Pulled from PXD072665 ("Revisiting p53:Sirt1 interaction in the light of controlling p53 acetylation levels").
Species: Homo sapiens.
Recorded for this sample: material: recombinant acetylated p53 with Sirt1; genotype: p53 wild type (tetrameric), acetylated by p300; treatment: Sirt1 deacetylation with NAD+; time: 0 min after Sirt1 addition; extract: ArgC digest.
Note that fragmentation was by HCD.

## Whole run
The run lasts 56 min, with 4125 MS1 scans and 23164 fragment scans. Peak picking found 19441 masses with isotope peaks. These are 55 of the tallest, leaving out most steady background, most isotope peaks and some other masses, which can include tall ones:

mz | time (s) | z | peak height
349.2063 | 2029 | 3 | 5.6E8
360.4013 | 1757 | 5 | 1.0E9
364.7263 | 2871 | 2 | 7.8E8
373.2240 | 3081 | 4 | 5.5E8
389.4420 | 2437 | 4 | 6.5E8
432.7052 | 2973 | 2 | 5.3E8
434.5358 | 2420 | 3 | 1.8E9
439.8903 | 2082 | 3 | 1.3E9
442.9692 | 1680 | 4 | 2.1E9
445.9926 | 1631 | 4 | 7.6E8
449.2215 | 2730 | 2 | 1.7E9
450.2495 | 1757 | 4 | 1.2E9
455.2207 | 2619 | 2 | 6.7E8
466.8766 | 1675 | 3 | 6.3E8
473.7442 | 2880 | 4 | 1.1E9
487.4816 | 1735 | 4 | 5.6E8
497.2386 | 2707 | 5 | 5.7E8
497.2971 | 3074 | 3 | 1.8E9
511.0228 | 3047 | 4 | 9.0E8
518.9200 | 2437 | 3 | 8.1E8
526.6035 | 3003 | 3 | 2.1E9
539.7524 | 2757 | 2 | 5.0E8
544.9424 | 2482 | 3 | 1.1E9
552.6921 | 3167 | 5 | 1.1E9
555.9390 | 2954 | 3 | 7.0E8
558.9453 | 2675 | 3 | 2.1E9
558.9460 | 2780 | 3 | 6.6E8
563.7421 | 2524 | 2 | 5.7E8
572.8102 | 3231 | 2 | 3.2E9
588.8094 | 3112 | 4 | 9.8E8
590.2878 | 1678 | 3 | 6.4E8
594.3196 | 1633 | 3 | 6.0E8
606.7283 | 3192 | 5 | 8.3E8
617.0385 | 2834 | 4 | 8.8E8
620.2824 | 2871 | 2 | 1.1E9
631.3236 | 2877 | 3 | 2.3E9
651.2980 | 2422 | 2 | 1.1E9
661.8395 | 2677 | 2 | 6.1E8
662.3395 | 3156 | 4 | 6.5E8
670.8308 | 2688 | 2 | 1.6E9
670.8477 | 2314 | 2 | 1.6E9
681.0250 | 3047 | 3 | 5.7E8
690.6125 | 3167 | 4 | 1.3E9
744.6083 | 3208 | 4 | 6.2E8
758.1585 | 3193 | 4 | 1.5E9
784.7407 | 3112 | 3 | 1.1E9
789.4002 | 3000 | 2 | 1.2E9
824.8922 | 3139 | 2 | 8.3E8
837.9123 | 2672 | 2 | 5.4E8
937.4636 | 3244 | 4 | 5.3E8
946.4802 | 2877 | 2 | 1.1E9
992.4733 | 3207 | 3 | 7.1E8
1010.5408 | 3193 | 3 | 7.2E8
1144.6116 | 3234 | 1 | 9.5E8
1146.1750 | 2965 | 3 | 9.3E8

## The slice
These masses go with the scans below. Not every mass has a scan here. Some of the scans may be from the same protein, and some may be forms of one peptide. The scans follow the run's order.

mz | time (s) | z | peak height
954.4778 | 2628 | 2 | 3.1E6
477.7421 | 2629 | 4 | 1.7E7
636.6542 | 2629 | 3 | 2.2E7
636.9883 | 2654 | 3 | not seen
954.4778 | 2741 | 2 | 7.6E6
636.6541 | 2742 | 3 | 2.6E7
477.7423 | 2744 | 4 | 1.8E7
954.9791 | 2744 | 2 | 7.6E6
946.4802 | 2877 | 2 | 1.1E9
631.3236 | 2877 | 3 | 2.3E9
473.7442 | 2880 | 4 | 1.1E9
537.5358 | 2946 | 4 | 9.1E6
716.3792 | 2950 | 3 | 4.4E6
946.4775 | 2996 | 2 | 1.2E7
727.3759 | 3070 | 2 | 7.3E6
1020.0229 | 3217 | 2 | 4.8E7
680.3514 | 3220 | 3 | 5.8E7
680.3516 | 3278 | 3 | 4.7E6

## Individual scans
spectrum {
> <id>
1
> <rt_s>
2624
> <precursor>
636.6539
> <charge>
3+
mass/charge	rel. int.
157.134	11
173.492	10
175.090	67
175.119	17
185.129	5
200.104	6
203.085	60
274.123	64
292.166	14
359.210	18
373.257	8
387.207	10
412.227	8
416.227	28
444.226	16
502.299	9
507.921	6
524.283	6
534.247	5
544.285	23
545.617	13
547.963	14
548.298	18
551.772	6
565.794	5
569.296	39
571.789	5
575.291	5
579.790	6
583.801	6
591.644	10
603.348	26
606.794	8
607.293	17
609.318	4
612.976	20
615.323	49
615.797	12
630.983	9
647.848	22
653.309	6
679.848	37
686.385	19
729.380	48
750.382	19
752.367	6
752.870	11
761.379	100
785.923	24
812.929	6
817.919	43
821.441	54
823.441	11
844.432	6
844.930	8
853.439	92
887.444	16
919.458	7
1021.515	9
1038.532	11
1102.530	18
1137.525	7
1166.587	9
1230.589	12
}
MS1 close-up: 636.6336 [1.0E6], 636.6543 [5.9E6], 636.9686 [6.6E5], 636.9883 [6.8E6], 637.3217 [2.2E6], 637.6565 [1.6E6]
Fragment matches: 175.119 is y1, 373.257 is y3, 502.299 is y4, 603.348 is y5, 750.382 is y6, 887.444 is y7, 444.226 is y7(2+), 1102.530 is y9, 551.772 is y9(2+), 1230.589 is y10, 615.797 is y10(2+), 679.848 is y11(2+), 761.379 is y12(2+), 817.919 is y13(2+), 545.617 is y13(3+), 853.439 is y14(2+), 569.296 is y14(3+), 612.976 is y15(3+), 203.085 is b2, 274.123 is b3, 387.207 is b4, 1021.515 is b9, 579.790 is b10(2+), 653.309 is b11(2+), 686.385 is y6-CH4SO, 823.441 is y7-CH4SO, 412.227 is y7-CH4SO(2+), 1038.532 is y9-CH4SO, 1166.587 is y10-CH4SO, 583.801 is y10-CH4SO(2+), 606.794 is y10-H2O(2+), 607.293 is y10-NH3(2+), 647.848 is y11-CH4SO(2+), 729.380 is y12-CH4SO(2+), 752.367 is y12-H2O(2+), 752.870 is y12-NH3(2+), 785.923 is y13-CH4SO(2+), 821.441 is y14-CH4SO(2+), 844.432 is y14-H2O(2+), 844.930 is y14-NH3(2+), 175.090 is a2, 359.210 is a4, 615.323 is parent-CH4SO(3+), 630.983 is parent-NH3(3+), 157.134 is AI-CO internal, 185.129 is AI internal, 292.166 is YK internal
Rank 1: AMAIYKQSQHM[Oxidation]TEVVR - very strong, 99%
Protein: Cellular tumor antigen p53 (TP53, P04637)

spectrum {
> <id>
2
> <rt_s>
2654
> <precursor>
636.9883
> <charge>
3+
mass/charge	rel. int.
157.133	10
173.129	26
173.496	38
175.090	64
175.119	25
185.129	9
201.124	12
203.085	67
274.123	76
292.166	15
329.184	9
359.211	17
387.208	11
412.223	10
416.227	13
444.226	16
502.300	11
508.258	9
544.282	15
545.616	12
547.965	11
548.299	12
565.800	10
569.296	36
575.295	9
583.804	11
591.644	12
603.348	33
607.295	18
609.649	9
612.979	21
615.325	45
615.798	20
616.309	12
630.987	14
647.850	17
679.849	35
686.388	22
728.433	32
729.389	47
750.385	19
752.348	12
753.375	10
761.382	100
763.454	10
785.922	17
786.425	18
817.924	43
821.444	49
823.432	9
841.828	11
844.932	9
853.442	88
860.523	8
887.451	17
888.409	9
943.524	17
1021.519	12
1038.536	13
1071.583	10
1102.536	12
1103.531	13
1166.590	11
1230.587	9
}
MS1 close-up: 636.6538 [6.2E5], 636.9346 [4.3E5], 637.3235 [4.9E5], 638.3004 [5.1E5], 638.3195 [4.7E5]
Fragment matches: 175.119 is y1, 502.300 is y4, 603.348 is y5, 750.385 is y6, 887.451 is y7, 444.226 is y7(2+), 508.258 is y8(2+), 1102.536 is y9, 1230.587 is y10, 615.798 is y10(2+), 679.849 is y11(2+), 761.382 is y12(2+), 817.924 is y13(2+), 545.616 is y13(3+), 853.442 is y14(2+), 569.296 is y14(3+), 612.979 is y15(3+), 203.085 is b2, 274.123 is b3, 387.208 is b4, 1021.519 is b9, 686.388 is y6-CH4SO, 412.223 is y7-CH4SO(2+), 1038.536 is y9-CH4SO, 1166.590 is y10-CH4SO, 583.804 is y10-CH4SO(2+), 647.850 is y11-CH4SO(2+), 785.922 is y13-CH4SO(2+), 821.444 is y14-CH4SO(2+), 844.932 is y14-NH3(2+), 175.090 is a2, 359.211 is a4, 615.325 is parent-CH4SO(3+), 630.987 is parent-NH3(3+), 157.133 is AI-CO internal, 185.129 is AI internal, 292.166 is YK internal, 786.425 is y13-CH4SO(2+) M+1, 1103.531 is y9 M+1
Rank 1: AMAIYKQSQHM[Oxidation]TEVVR picked at isotope +1 - very strong, 99%
Protein: Cellular tumor antigen p53 (TP53, P04637)

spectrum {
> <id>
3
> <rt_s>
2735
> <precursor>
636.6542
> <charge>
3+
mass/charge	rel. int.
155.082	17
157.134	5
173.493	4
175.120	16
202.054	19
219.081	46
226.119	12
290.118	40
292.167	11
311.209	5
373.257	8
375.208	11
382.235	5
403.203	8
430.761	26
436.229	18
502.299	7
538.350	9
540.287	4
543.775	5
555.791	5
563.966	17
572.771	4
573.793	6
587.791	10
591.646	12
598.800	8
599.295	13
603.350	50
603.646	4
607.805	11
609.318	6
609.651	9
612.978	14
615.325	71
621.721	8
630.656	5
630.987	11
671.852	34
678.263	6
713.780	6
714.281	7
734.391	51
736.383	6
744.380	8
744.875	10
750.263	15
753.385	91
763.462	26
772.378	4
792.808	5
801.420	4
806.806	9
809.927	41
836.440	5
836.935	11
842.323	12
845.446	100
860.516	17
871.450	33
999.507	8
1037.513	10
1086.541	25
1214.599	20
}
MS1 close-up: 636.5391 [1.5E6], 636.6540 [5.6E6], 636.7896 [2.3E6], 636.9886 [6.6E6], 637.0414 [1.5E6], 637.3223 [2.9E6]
Same precursor as scan 1, but 2 min later. A modification may sit on another residue here, which would move the fragments between the two sites. Shared peaks include that scan's y1, y3, y4, y5 and y15(3+).
Fragment matches: 175.120 is y1, 373.257 is y3, 502.299 is y4, 603.350 is y5, 734.391 is y6, 871.450 is y7, 436.229 is y7(2+), 999.507 is y8, 1086.541 is y9, 543.775 is y9(2+), 1214.599 is y10, 607.805 is y10(2+), 671.852 is y11(2+), 753.385 is y12(2+), 809.927 is y13(2+), 540.287 is y13(3+), 845.446 is y14(2+), 563.966 is y14(3+), 612.978 is y15(3+), 219.081 is b2, 290.118 is b3, 403.203 is b4, 1037.513 is b9, 587.791 is b10(2+), 598.800 is y10-H2O(2+), 599.295 is y10-NH3(2+), 744.380 is y12-H2O(2+), 744.875 is y12-NH3(2+), 801.420 is y13-NH3(2+), 836.440 is y14-H2O(2+), 836.935 is y14-NH3(2+), 155.082 is b2-CH4SO, 226.119 is b3-CH4SO, 375.208 is a4, 615.325 is parent-CH4SO(3+), 630.656 is parent-H2O(3+), 630.987 is parent-NH3(3+), 292.167 is YK internal
Rank 1: AM[Oxidation]AIYKQSQHMTEVVR - very strong, 99%
Protein: Cellular tumor antigen p53 (TP53, P04637)

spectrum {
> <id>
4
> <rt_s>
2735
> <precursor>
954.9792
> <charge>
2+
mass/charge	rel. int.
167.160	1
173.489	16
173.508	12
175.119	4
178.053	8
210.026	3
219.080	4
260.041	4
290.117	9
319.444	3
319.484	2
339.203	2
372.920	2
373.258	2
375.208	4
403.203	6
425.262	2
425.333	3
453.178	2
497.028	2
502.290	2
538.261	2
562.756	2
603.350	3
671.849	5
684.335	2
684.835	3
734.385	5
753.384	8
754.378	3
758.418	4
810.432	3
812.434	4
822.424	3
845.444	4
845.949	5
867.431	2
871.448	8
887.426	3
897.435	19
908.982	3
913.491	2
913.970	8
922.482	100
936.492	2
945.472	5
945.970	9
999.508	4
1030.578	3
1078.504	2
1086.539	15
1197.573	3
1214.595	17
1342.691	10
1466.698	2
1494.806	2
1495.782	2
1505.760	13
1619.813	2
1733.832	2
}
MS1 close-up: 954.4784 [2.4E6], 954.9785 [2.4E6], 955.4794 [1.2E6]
Fragment matches: 175.119 is y1, 373.258 is y3, 502.290 is y4, 603.350 is y5, 734.385 is y6, 871.448 is y7, 999.508 is y8, 1086.539 is y9, 1214.595 is y10, 1342.691 is y11, 671.849 is y11(2+), 1505.760 is y12, 753.384 is y12(2+), 845.444 is y14(2+), 219.080 is b2, 290.117 is b3, 403.203 is b4, 822.424 is b7, 1733.832 is b15, 867.431 is b15(2+), 1197.573 is y10-NH3, 339.203 is b4-CH4SO, 758.418 is b7-CH4SO, 375.208 is a4, 922.482 is parent-CH4SO(2+), 945.472 is parent-H2O(2+), 945.970 is parent-NH3(2+), 845.949 is y14(2+) M+1
Rank 1: AM[Oxidation]AIYKQSQHMTEVVR picked at isotope +1 - very strong, 99%
Protein: Cellular tumor antigen p53 (TP53, P04637)

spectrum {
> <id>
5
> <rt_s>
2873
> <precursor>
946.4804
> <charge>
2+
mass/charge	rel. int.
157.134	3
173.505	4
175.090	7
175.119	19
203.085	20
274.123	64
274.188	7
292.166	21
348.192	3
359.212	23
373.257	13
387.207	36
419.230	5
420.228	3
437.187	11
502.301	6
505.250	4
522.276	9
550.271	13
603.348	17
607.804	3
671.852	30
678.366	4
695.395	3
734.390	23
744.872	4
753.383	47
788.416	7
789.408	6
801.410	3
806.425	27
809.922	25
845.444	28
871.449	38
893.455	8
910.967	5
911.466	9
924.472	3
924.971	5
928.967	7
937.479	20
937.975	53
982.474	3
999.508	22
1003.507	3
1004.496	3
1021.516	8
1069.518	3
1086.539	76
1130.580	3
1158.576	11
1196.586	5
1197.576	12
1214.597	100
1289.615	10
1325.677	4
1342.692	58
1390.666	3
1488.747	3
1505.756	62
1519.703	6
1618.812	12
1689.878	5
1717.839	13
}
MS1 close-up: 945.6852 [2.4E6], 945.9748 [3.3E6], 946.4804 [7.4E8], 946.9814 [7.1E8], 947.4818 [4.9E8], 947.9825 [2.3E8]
Against scan 1, the neutral mass is about 15.99 Da lighter. Shared peaks include that scan's b2, b3, b4, b9, y1, y3, y4 and y5. Shifted by that mass, divided by the ion's charge: that scan's y6 to 734.390, y7 to 871.449, y9 to 1086.539, y10 to 1214.597, y10(2+) to 607.804.
Fragment matches: 175.119 is y1, 274.188 is y2, 373.257 is y3, 502.301 is y4, 603.348 is y5, 734.390 is y6, 871.449 is y7, 999.508 is y8, 1086.539 is y9, 1214.597 is y10, 607.804 is y10(2+), 1342.692 is y11, 671.852 is y11(2+), 1505.756 is y12, 753.383 is y12(2+), 809.922 is y13(2+), 1689.878 is y14, 845.444 is y14(2+), 910.967 is y15(2+), 203.085 is b2, 274.123 is b3, 387.207 is b4, 550.271 is b5, 678.366 is b6, 806.425 is b7, 893.455 is b8, 1021.516 is b9, 1158.576 is b10, 1289.615 is b11, 1390.666 is b12, 1519.703 is b13, 1717.839 is b15, 982.474 is y8-NH3, 1069.518 is y9-NH3, 1196.586 is y10-H2O, 1197.576 is y10-NH3, 1325.677 is y11-NH3, 744.872 is y12-NH3(2+), 801.410 is y13-NH3(2+), 788.416 is b7-H2O, 1003.507 is b9-H2O, 1004.496 is b9-NH3, 175.090 is a2, 359.212 is a4, 522.276 is a5, 1130.580 is a10, 937.479 is parent-H2O(2+), 937.975 is parent-NH3(2+), 292.166 is YK internal, 348.192 is AIY internal, 420.228 is YKQ internal, 911.466 is y15(2+) M+1
Rank 1: AMAIYKQSQHMTEVVR - very strong, 99%
Protein: Cellular tumor antigen p53 (TP53, P04637)

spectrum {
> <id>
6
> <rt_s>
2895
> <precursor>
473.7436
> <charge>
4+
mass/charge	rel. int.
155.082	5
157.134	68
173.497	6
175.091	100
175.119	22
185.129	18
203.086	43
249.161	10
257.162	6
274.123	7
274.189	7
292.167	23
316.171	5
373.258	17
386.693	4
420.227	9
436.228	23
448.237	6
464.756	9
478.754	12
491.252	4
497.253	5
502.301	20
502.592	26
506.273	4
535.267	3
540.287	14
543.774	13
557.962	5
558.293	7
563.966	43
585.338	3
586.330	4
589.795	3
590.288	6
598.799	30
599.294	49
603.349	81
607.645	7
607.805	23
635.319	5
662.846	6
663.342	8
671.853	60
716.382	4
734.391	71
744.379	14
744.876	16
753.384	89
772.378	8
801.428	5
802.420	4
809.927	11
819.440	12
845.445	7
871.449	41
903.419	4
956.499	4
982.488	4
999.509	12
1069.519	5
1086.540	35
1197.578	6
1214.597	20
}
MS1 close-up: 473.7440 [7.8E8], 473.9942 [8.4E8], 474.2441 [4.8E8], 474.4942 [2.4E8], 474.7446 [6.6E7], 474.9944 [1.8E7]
Same neutral mass as scan 5, in a different charge state and at about the same time. The peaks in common include scan 5's y8, y9, y10, y10(2+), y11(2+), y12(2+), y13(2+) and y14(2+).
Fragment matches: 175.119 is y1, 274.189 is y2, 373.258 is y3, 502.301 is y4, 603.349 is y5, 734.391 is y6, 871.449 is y7, 436.228 is y7(2+), 999.509 is y8, 1086.540 is y9, 543.774 is y9(2+), 1214.597 is y10, 607.805 is y10(2+), 671.853 is y11(2+), 448.237 is y11(3+), 753.384 is y12(2+), 502.592 is y12(3+), 809.927 is y13(2+), 540.287 is y13(3+), 845.445 is y14(2+), 563.966 is y14(3+), 607.645 is y15(3+), 203.086 is b2, 274.123 is b3, 257.162 is y2-NH3, 585.338 is y5-H2O, 716.382 is y6-H2O, 982.488 is y8-NH3, 491.252 is y8-H2O(2+), 1069.519 is y9-NH3, 1197.578 is y10-NH3, 598.799 is y10-H2O(2+), 599.294 is y10-NH3(2+), 662.846 is y11-H2O(2+), 663.342 is y11-NH3(2+), 744.379 is y12-H2O(2+), 744.876 is y12-NH3(2+), 175.091 is a2, 157.134 is AI-CO internal, 185.129 is AI internal, 292.167 is YK internal, 316.171 is MAI internal, 420.227 is YKQ internal
Rank 1: AMAIYKQSQHMTEVVR - very strong, 99%
Protein: Cellular tumor antigen p53 (TP53, P04637)

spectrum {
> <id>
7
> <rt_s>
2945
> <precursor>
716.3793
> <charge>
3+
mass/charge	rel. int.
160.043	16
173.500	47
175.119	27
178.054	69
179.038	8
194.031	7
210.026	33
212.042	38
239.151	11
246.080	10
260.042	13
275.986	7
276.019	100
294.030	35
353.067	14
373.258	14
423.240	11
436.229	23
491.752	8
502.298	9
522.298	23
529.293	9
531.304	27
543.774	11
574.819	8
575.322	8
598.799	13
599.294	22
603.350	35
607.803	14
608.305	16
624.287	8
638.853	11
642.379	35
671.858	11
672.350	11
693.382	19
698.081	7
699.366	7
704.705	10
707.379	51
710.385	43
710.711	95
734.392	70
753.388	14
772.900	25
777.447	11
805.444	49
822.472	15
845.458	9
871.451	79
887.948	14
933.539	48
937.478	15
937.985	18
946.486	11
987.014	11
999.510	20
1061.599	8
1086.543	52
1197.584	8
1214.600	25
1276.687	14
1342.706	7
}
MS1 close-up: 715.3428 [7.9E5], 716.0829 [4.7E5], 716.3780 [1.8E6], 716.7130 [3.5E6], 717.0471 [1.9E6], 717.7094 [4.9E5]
Compared with scan 5, the neutral mass is about 255.17 Da heavier. The peaks in common include scan 5's y7, y8, y9, y10, y10(2+), y11, y11(2+) and y12(2+). Shifted by that mass: that scan's b3 to 529.293 (b5 here), b4 to 642.379 (b6 here), b5 to 805.444 (b7 here), b6 to 933.539 (b8 here), b7 to 1061.599 (b9 here).
Fragment matches: 175.119 is y1, 373.258 is y3, 502.298 is y4, 603.350 is y5, 734.392 is y6, 871.451 is y7, 436.229 is y7(2+), 999.510 is y8, 1086.543 is y9, 543.774 is y9(2+), 1214.600 is y10, 607.803 is y10(2+), 1342.706 is y11, 671.858 is y11(2+), 753.388 is y12(2+), 946.486 is y16(2+), 529.293 is b5, 642.379 is b6, 805.444 is b7, 933.539 is b8, 1061.599 is b9, 531.304 is b9(2+), 574.819 is b10(2+), 1276.687 is b11, 638.853 is b11(2+), 707.379 is b12(2+), 772.900 is b13(2+), 887.948 is b15(2+), 937.478 is b16(2+), 987.014 is b17(2+), 1197.584 is y10-NH3, 598.799 is y10-H2O(2+), 599.294 is y10-NH3(2+), 239.151 is b2-NH3, 522.298 is b9-H2O(2+), 777.447 is a7, 710.385 is parent-H2O(3+), 710.711 is parent-NH3(3+), 575.322 is b10(2+) M+1, 608.305 is y10(2+) M+1, 937.985 is b16(2+) M+1
Rank 1: VRAMAIYKQSQHMTEVVR - very strong, 99%
Protein: Cellular tumor antigen p53 (TP53, P04637)

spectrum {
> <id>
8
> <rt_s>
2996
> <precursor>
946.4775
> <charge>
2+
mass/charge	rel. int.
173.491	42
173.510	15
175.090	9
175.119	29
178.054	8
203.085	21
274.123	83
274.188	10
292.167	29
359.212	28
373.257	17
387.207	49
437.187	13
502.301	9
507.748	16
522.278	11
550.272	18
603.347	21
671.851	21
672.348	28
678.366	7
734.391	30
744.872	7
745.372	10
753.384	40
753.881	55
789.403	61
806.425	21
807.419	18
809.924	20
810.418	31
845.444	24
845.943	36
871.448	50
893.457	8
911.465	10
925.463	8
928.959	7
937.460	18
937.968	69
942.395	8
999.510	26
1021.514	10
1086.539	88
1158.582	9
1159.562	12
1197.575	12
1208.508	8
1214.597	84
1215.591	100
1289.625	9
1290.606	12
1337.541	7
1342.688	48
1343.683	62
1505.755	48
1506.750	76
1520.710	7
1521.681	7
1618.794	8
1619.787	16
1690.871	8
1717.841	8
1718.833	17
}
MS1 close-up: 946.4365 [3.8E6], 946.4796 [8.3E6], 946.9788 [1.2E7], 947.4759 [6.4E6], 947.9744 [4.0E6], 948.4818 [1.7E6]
The same neutral mass as scan 6, at another charge, but 2 min later. The peaks in common include that scan's y7, y8, y9, y10, y11(2+), y12(2+), y13(2+) and y14(2+).
Fragment matches: 175.119 is y1, 274.188 is y2, 373.257 is y3, 502.301 is y4, 603.347 is y5, 734.391 is y6, 871.448 is y7, 999.510 is y8, 1086.539 is y9, 1214.597 is y10, 1342.688 is y11, 671.851 is y11(2+), 1505.755 is y12, 753.384 is y12(2+), 809.924 is y13(2+), 845.444 is y14(2+), 203.085 is b2, 274.123 is b3, 387.207 is b4, 550.272 is b5, 678.366 is b6, 806.425 is b7, 893.457 is b8, 1021.514 is b9, 1158.582 is b10, 1289.625 is b11, 1717.841 is b15, 1197.575 is y10-NH3, 744.872 is y12-NH3(2+), 789.403 is b7-NH3, 175.090 is a2, 359.212 is a4, 522.278 is a5, 937.968 is parent-NH3(2+), 292.167 is YK internal, 672.348 is y11(2+) M+1, 745.372 is y12-NH3(2+) M+1, 753.881 is y12(2+) M+1, 810.418 is y13(2+) M+1, 845.943 is y14(2+) M+1, 1215.591 is y10 M+1, 1343.683 is y11 M+1, 1506.750 is y12 M+1, 1718.833 is b15 M+1
Rank 1: AMAIYKQSQHMTEVVR - very strong, 99%
Protein: Cellular tumor antigen p53 (TP53, P04637)

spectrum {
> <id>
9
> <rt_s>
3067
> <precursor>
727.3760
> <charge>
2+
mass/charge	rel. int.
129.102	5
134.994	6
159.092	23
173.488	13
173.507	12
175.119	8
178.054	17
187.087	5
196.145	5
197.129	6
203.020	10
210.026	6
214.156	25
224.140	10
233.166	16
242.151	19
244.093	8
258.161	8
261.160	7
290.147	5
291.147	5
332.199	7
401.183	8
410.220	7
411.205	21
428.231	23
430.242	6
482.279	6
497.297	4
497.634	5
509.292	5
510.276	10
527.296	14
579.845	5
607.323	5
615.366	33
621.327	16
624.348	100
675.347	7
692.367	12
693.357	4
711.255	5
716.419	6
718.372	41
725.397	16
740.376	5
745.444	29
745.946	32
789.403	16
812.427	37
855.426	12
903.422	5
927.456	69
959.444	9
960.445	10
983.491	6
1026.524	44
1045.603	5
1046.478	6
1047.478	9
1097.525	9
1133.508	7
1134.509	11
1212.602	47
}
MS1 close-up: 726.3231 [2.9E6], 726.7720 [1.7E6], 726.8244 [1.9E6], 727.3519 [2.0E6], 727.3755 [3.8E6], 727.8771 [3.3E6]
Fragment matches: 175.119 is y1, 430.242 is y4, 624.348 is y6, 725.397 is y7, 812.427 is y8, 1026.524 is y10, 1212.602 is y11, 242.151 is b2, 428.231 is b3, 527.296 is b4, 927.456 is b8, 607.323 is y6-NH3, 224.140 is b2-H2O, 410.220 is b3-H2O, 411.205 is b3-NH3, 509.292 is b4-H2O, 510.276 is b4-NH3, 214.156 is a2, 718.372 is parent-H2O(2+), 401.183 is WVD internal, 159.092 is immonium W
Rank 1: QLWVDSTPPPGTR - very strong, 99%
Protein: Cellular tumor antigen p53 (TP53, P04637)

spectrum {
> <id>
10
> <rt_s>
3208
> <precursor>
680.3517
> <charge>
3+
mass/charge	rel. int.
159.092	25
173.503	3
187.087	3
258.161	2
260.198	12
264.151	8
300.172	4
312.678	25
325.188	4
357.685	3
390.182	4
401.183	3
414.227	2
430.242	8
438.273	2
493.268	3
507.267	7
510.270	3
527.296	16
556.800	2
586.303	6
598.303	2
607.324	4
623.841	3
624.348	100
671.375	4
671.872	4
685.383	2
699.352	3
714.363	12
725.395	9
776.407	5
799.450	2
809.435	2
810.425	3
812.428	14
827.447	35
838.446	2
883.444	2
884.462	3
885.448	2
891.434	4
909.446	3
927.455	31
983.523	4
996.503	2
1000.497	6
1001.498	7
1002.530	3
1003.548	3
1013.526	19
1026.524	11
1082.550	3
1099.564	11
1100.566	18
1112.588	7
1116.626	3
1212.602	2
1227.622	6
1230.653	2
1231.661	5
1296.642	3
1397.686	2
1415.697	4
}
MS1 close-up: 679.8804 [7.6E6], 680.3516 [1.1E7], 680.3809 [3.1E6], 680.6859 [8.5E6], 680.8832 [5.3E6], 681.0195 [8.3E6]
Compared with scan 9, the neutral mass is about 585.30 Da heavier. Recurring here: scan 9's y4, y6, y7, y8, y10 and y11. Shifted by that mass: scan 9's b2 to 827.447 (b7 here), b3 to 1013.526 (b8 here), b4 to 1112.588 (b9 here).
Fragment matches: 430.242 is y4, 527.296 is y5, 264.151 is y5(2+), 624.348 is y6, 312.678 is y6(2+), 725.395 is y7, 812.428 is y8, 927.455 is y9, 1026.524 is y10, 1212.602 is y11, 390.182 is b3, 586.303 is b5, 714.363 is b6, 357.685 is b6(2+), 827.447 is b7, 414.227 is b7(2+), 1013.526 is b8, 507.267 is b8(2+), 1112.588 is b9, 556.800 is b9(2+), 1227.622 is b10, 1415.697 is b12, 510.270 is y5-NH3, 607.324 is y6-NH3, 909.446 is y9-H2O, 809.435 is b7-H2O, 810.425 is b7-NH3, 996.503 is b8-NH3, 1296.642 is b11-H2O, 1397.686 is b12-H2O, 699.352 is b12-H2O(2+), 799.450 is a7, 300.172 is LW internal, 325.188 is PVQ internal, 401.183 is WVD internal, 438.273 is PVQL internal, 159.092 is immonium W
Rank 1: KTC[Carbamidomethyl]PVQLWVDSTPPPGTR - very strong, 99%
Protein: Cellular tumor antigen p53 (TP53, P04637)

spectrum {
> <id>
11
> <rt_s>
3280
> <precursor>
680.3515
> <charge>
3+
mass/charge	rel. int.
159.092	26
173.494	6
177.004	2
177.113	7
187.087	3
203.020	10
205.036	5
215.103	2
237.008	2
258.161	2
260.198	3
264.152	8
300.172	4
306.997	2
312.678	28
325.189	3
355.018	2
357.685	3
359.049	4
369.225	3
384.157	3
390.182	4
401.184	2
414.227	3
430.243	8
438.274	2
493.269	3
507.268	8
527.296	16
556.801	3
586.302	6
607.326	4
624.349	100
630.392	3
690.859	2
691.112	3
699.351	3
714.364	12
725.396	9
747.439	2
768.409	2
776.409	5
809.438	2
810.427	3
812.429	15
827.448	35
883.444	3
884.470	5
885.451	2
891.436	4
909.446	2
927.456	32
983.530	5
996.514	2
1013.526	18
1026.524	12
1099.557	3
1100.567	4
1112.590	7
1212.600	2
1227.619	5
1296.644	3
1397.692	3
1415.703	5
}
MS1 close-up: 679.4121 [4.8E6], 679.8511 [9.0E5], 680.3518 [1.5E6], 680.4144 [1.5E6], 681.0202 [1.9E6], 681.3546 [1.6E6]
Same precursor as scan 10. The peaks in common include that scan's y5(2+), y6, y6(2+), y7, y8, y9, y10 and y11.
Fragment matches: 430.243 is y4, 527.296 is y5, 264.152 is y5(2+), 624.349 is y6, 312.678 is y6(2+), 725.396 is y7, 812.429 is y8, 927.456 is y9, 1026.524 is y10, 1212.600 is y11, 390.182 is b3, 586.302 is b5, 714.364 is b6, 357.685 is b6(2+), 827.448 is b7, 414.227 is b7(2+), 1013.526 is b8, 507.268 is b8(2+), 1112.590 is b9, 556.801 is b9(2+), 1227.619 is b10, 1415.703 is b12, 258.161 is y2-H2O, 607.326 is y6-NH3, 909.446 is y9-H2O, 809.438 is b7-H2O, 810.427 is b7-NH3, 1296.644 is b11-H2O, 1397.692 is b12-H2O, 699.351 is b12-H2O(2+), 215.103 is VD internal, 300.172 is LW internal, 325.189 is PVQ internal, 401.184 is WVD internal, 438.274 is PVQL internal, 159.092 is immonium W
Rank 1: KTC[Carbamidomethyl]PVQLWVDSTPPPGTR - very strong, 99%
Protein: Cellular tumor antigen p53 (TP53, P04637)

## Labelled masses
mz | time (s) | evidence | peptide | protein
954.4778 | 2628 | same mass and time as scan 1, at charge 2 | AMAIYKQSQHM[Oxidation]TEVVR | TP53
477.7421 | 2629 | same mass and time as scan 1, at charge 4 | AMAIYKQSQHM[Oxidation]TEVVR | TP53
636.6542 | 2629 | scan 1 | AMAIYKQSQHM[Oxidation]TEVVR | TP53
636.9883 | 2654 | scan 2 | AMAIYKQSQHM[Oxidation]TEVVR picked at isotope +1 | TP53
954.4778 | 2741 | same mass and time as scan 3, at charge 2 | AM[Oxidation]AIYKQSQHMTEVVR | TP53
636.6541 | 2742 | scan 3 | AM[Oxidation]AIYKQSQHMTEVVR | TP53
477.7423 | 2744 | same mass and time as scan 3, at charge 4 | AM[Oxidation]AIYKQSQHMTEVVR | TP53
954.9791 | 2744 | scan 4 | AM[Oxidation]AIYKQSQHMTEVVR picked at isotope +1 | TP53
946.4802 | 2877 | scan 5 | AMAIYKQSQHMTEVVR | TP53
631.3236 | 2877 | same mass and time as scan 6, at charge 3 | AMAIYKQSQHMTEVVR | TP53
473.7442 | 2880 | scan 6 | AMAIYKQSQHMTEVVR | TP53
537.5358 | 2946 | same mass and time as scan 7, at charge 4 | VRAMAIYKQSQHMTEVVR | TP53
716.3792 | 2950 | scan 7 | VRAMAIYKQSQHMTEVVR | TP53
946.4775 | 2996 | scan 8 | AMAIYKQSQHMTEVVR | TP53
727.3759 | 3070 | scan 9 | QLWVDSTPPPGTR | TP53
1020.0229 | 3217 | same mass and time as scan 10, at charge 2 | KTC[Carbamidomethyl]PVQLWVDSTPPPGTR | TP53
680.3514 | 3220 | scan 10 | KTC[Carbamidomethyl]PVQLWVDSTPPPGTR | TP53
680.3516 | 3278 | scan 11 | KTC[Carbamidomethyl]PVQLWVDSTPPPGTR | TP53

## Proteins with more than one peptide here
- Scans 1, 2, 3, 4, 5, 6, 7, 8, 9, 10 and 11: 4 peptides of Cellular tumor antigen p53 (TP53, P04637). These scans cover residues 139-174 of its 393 residues.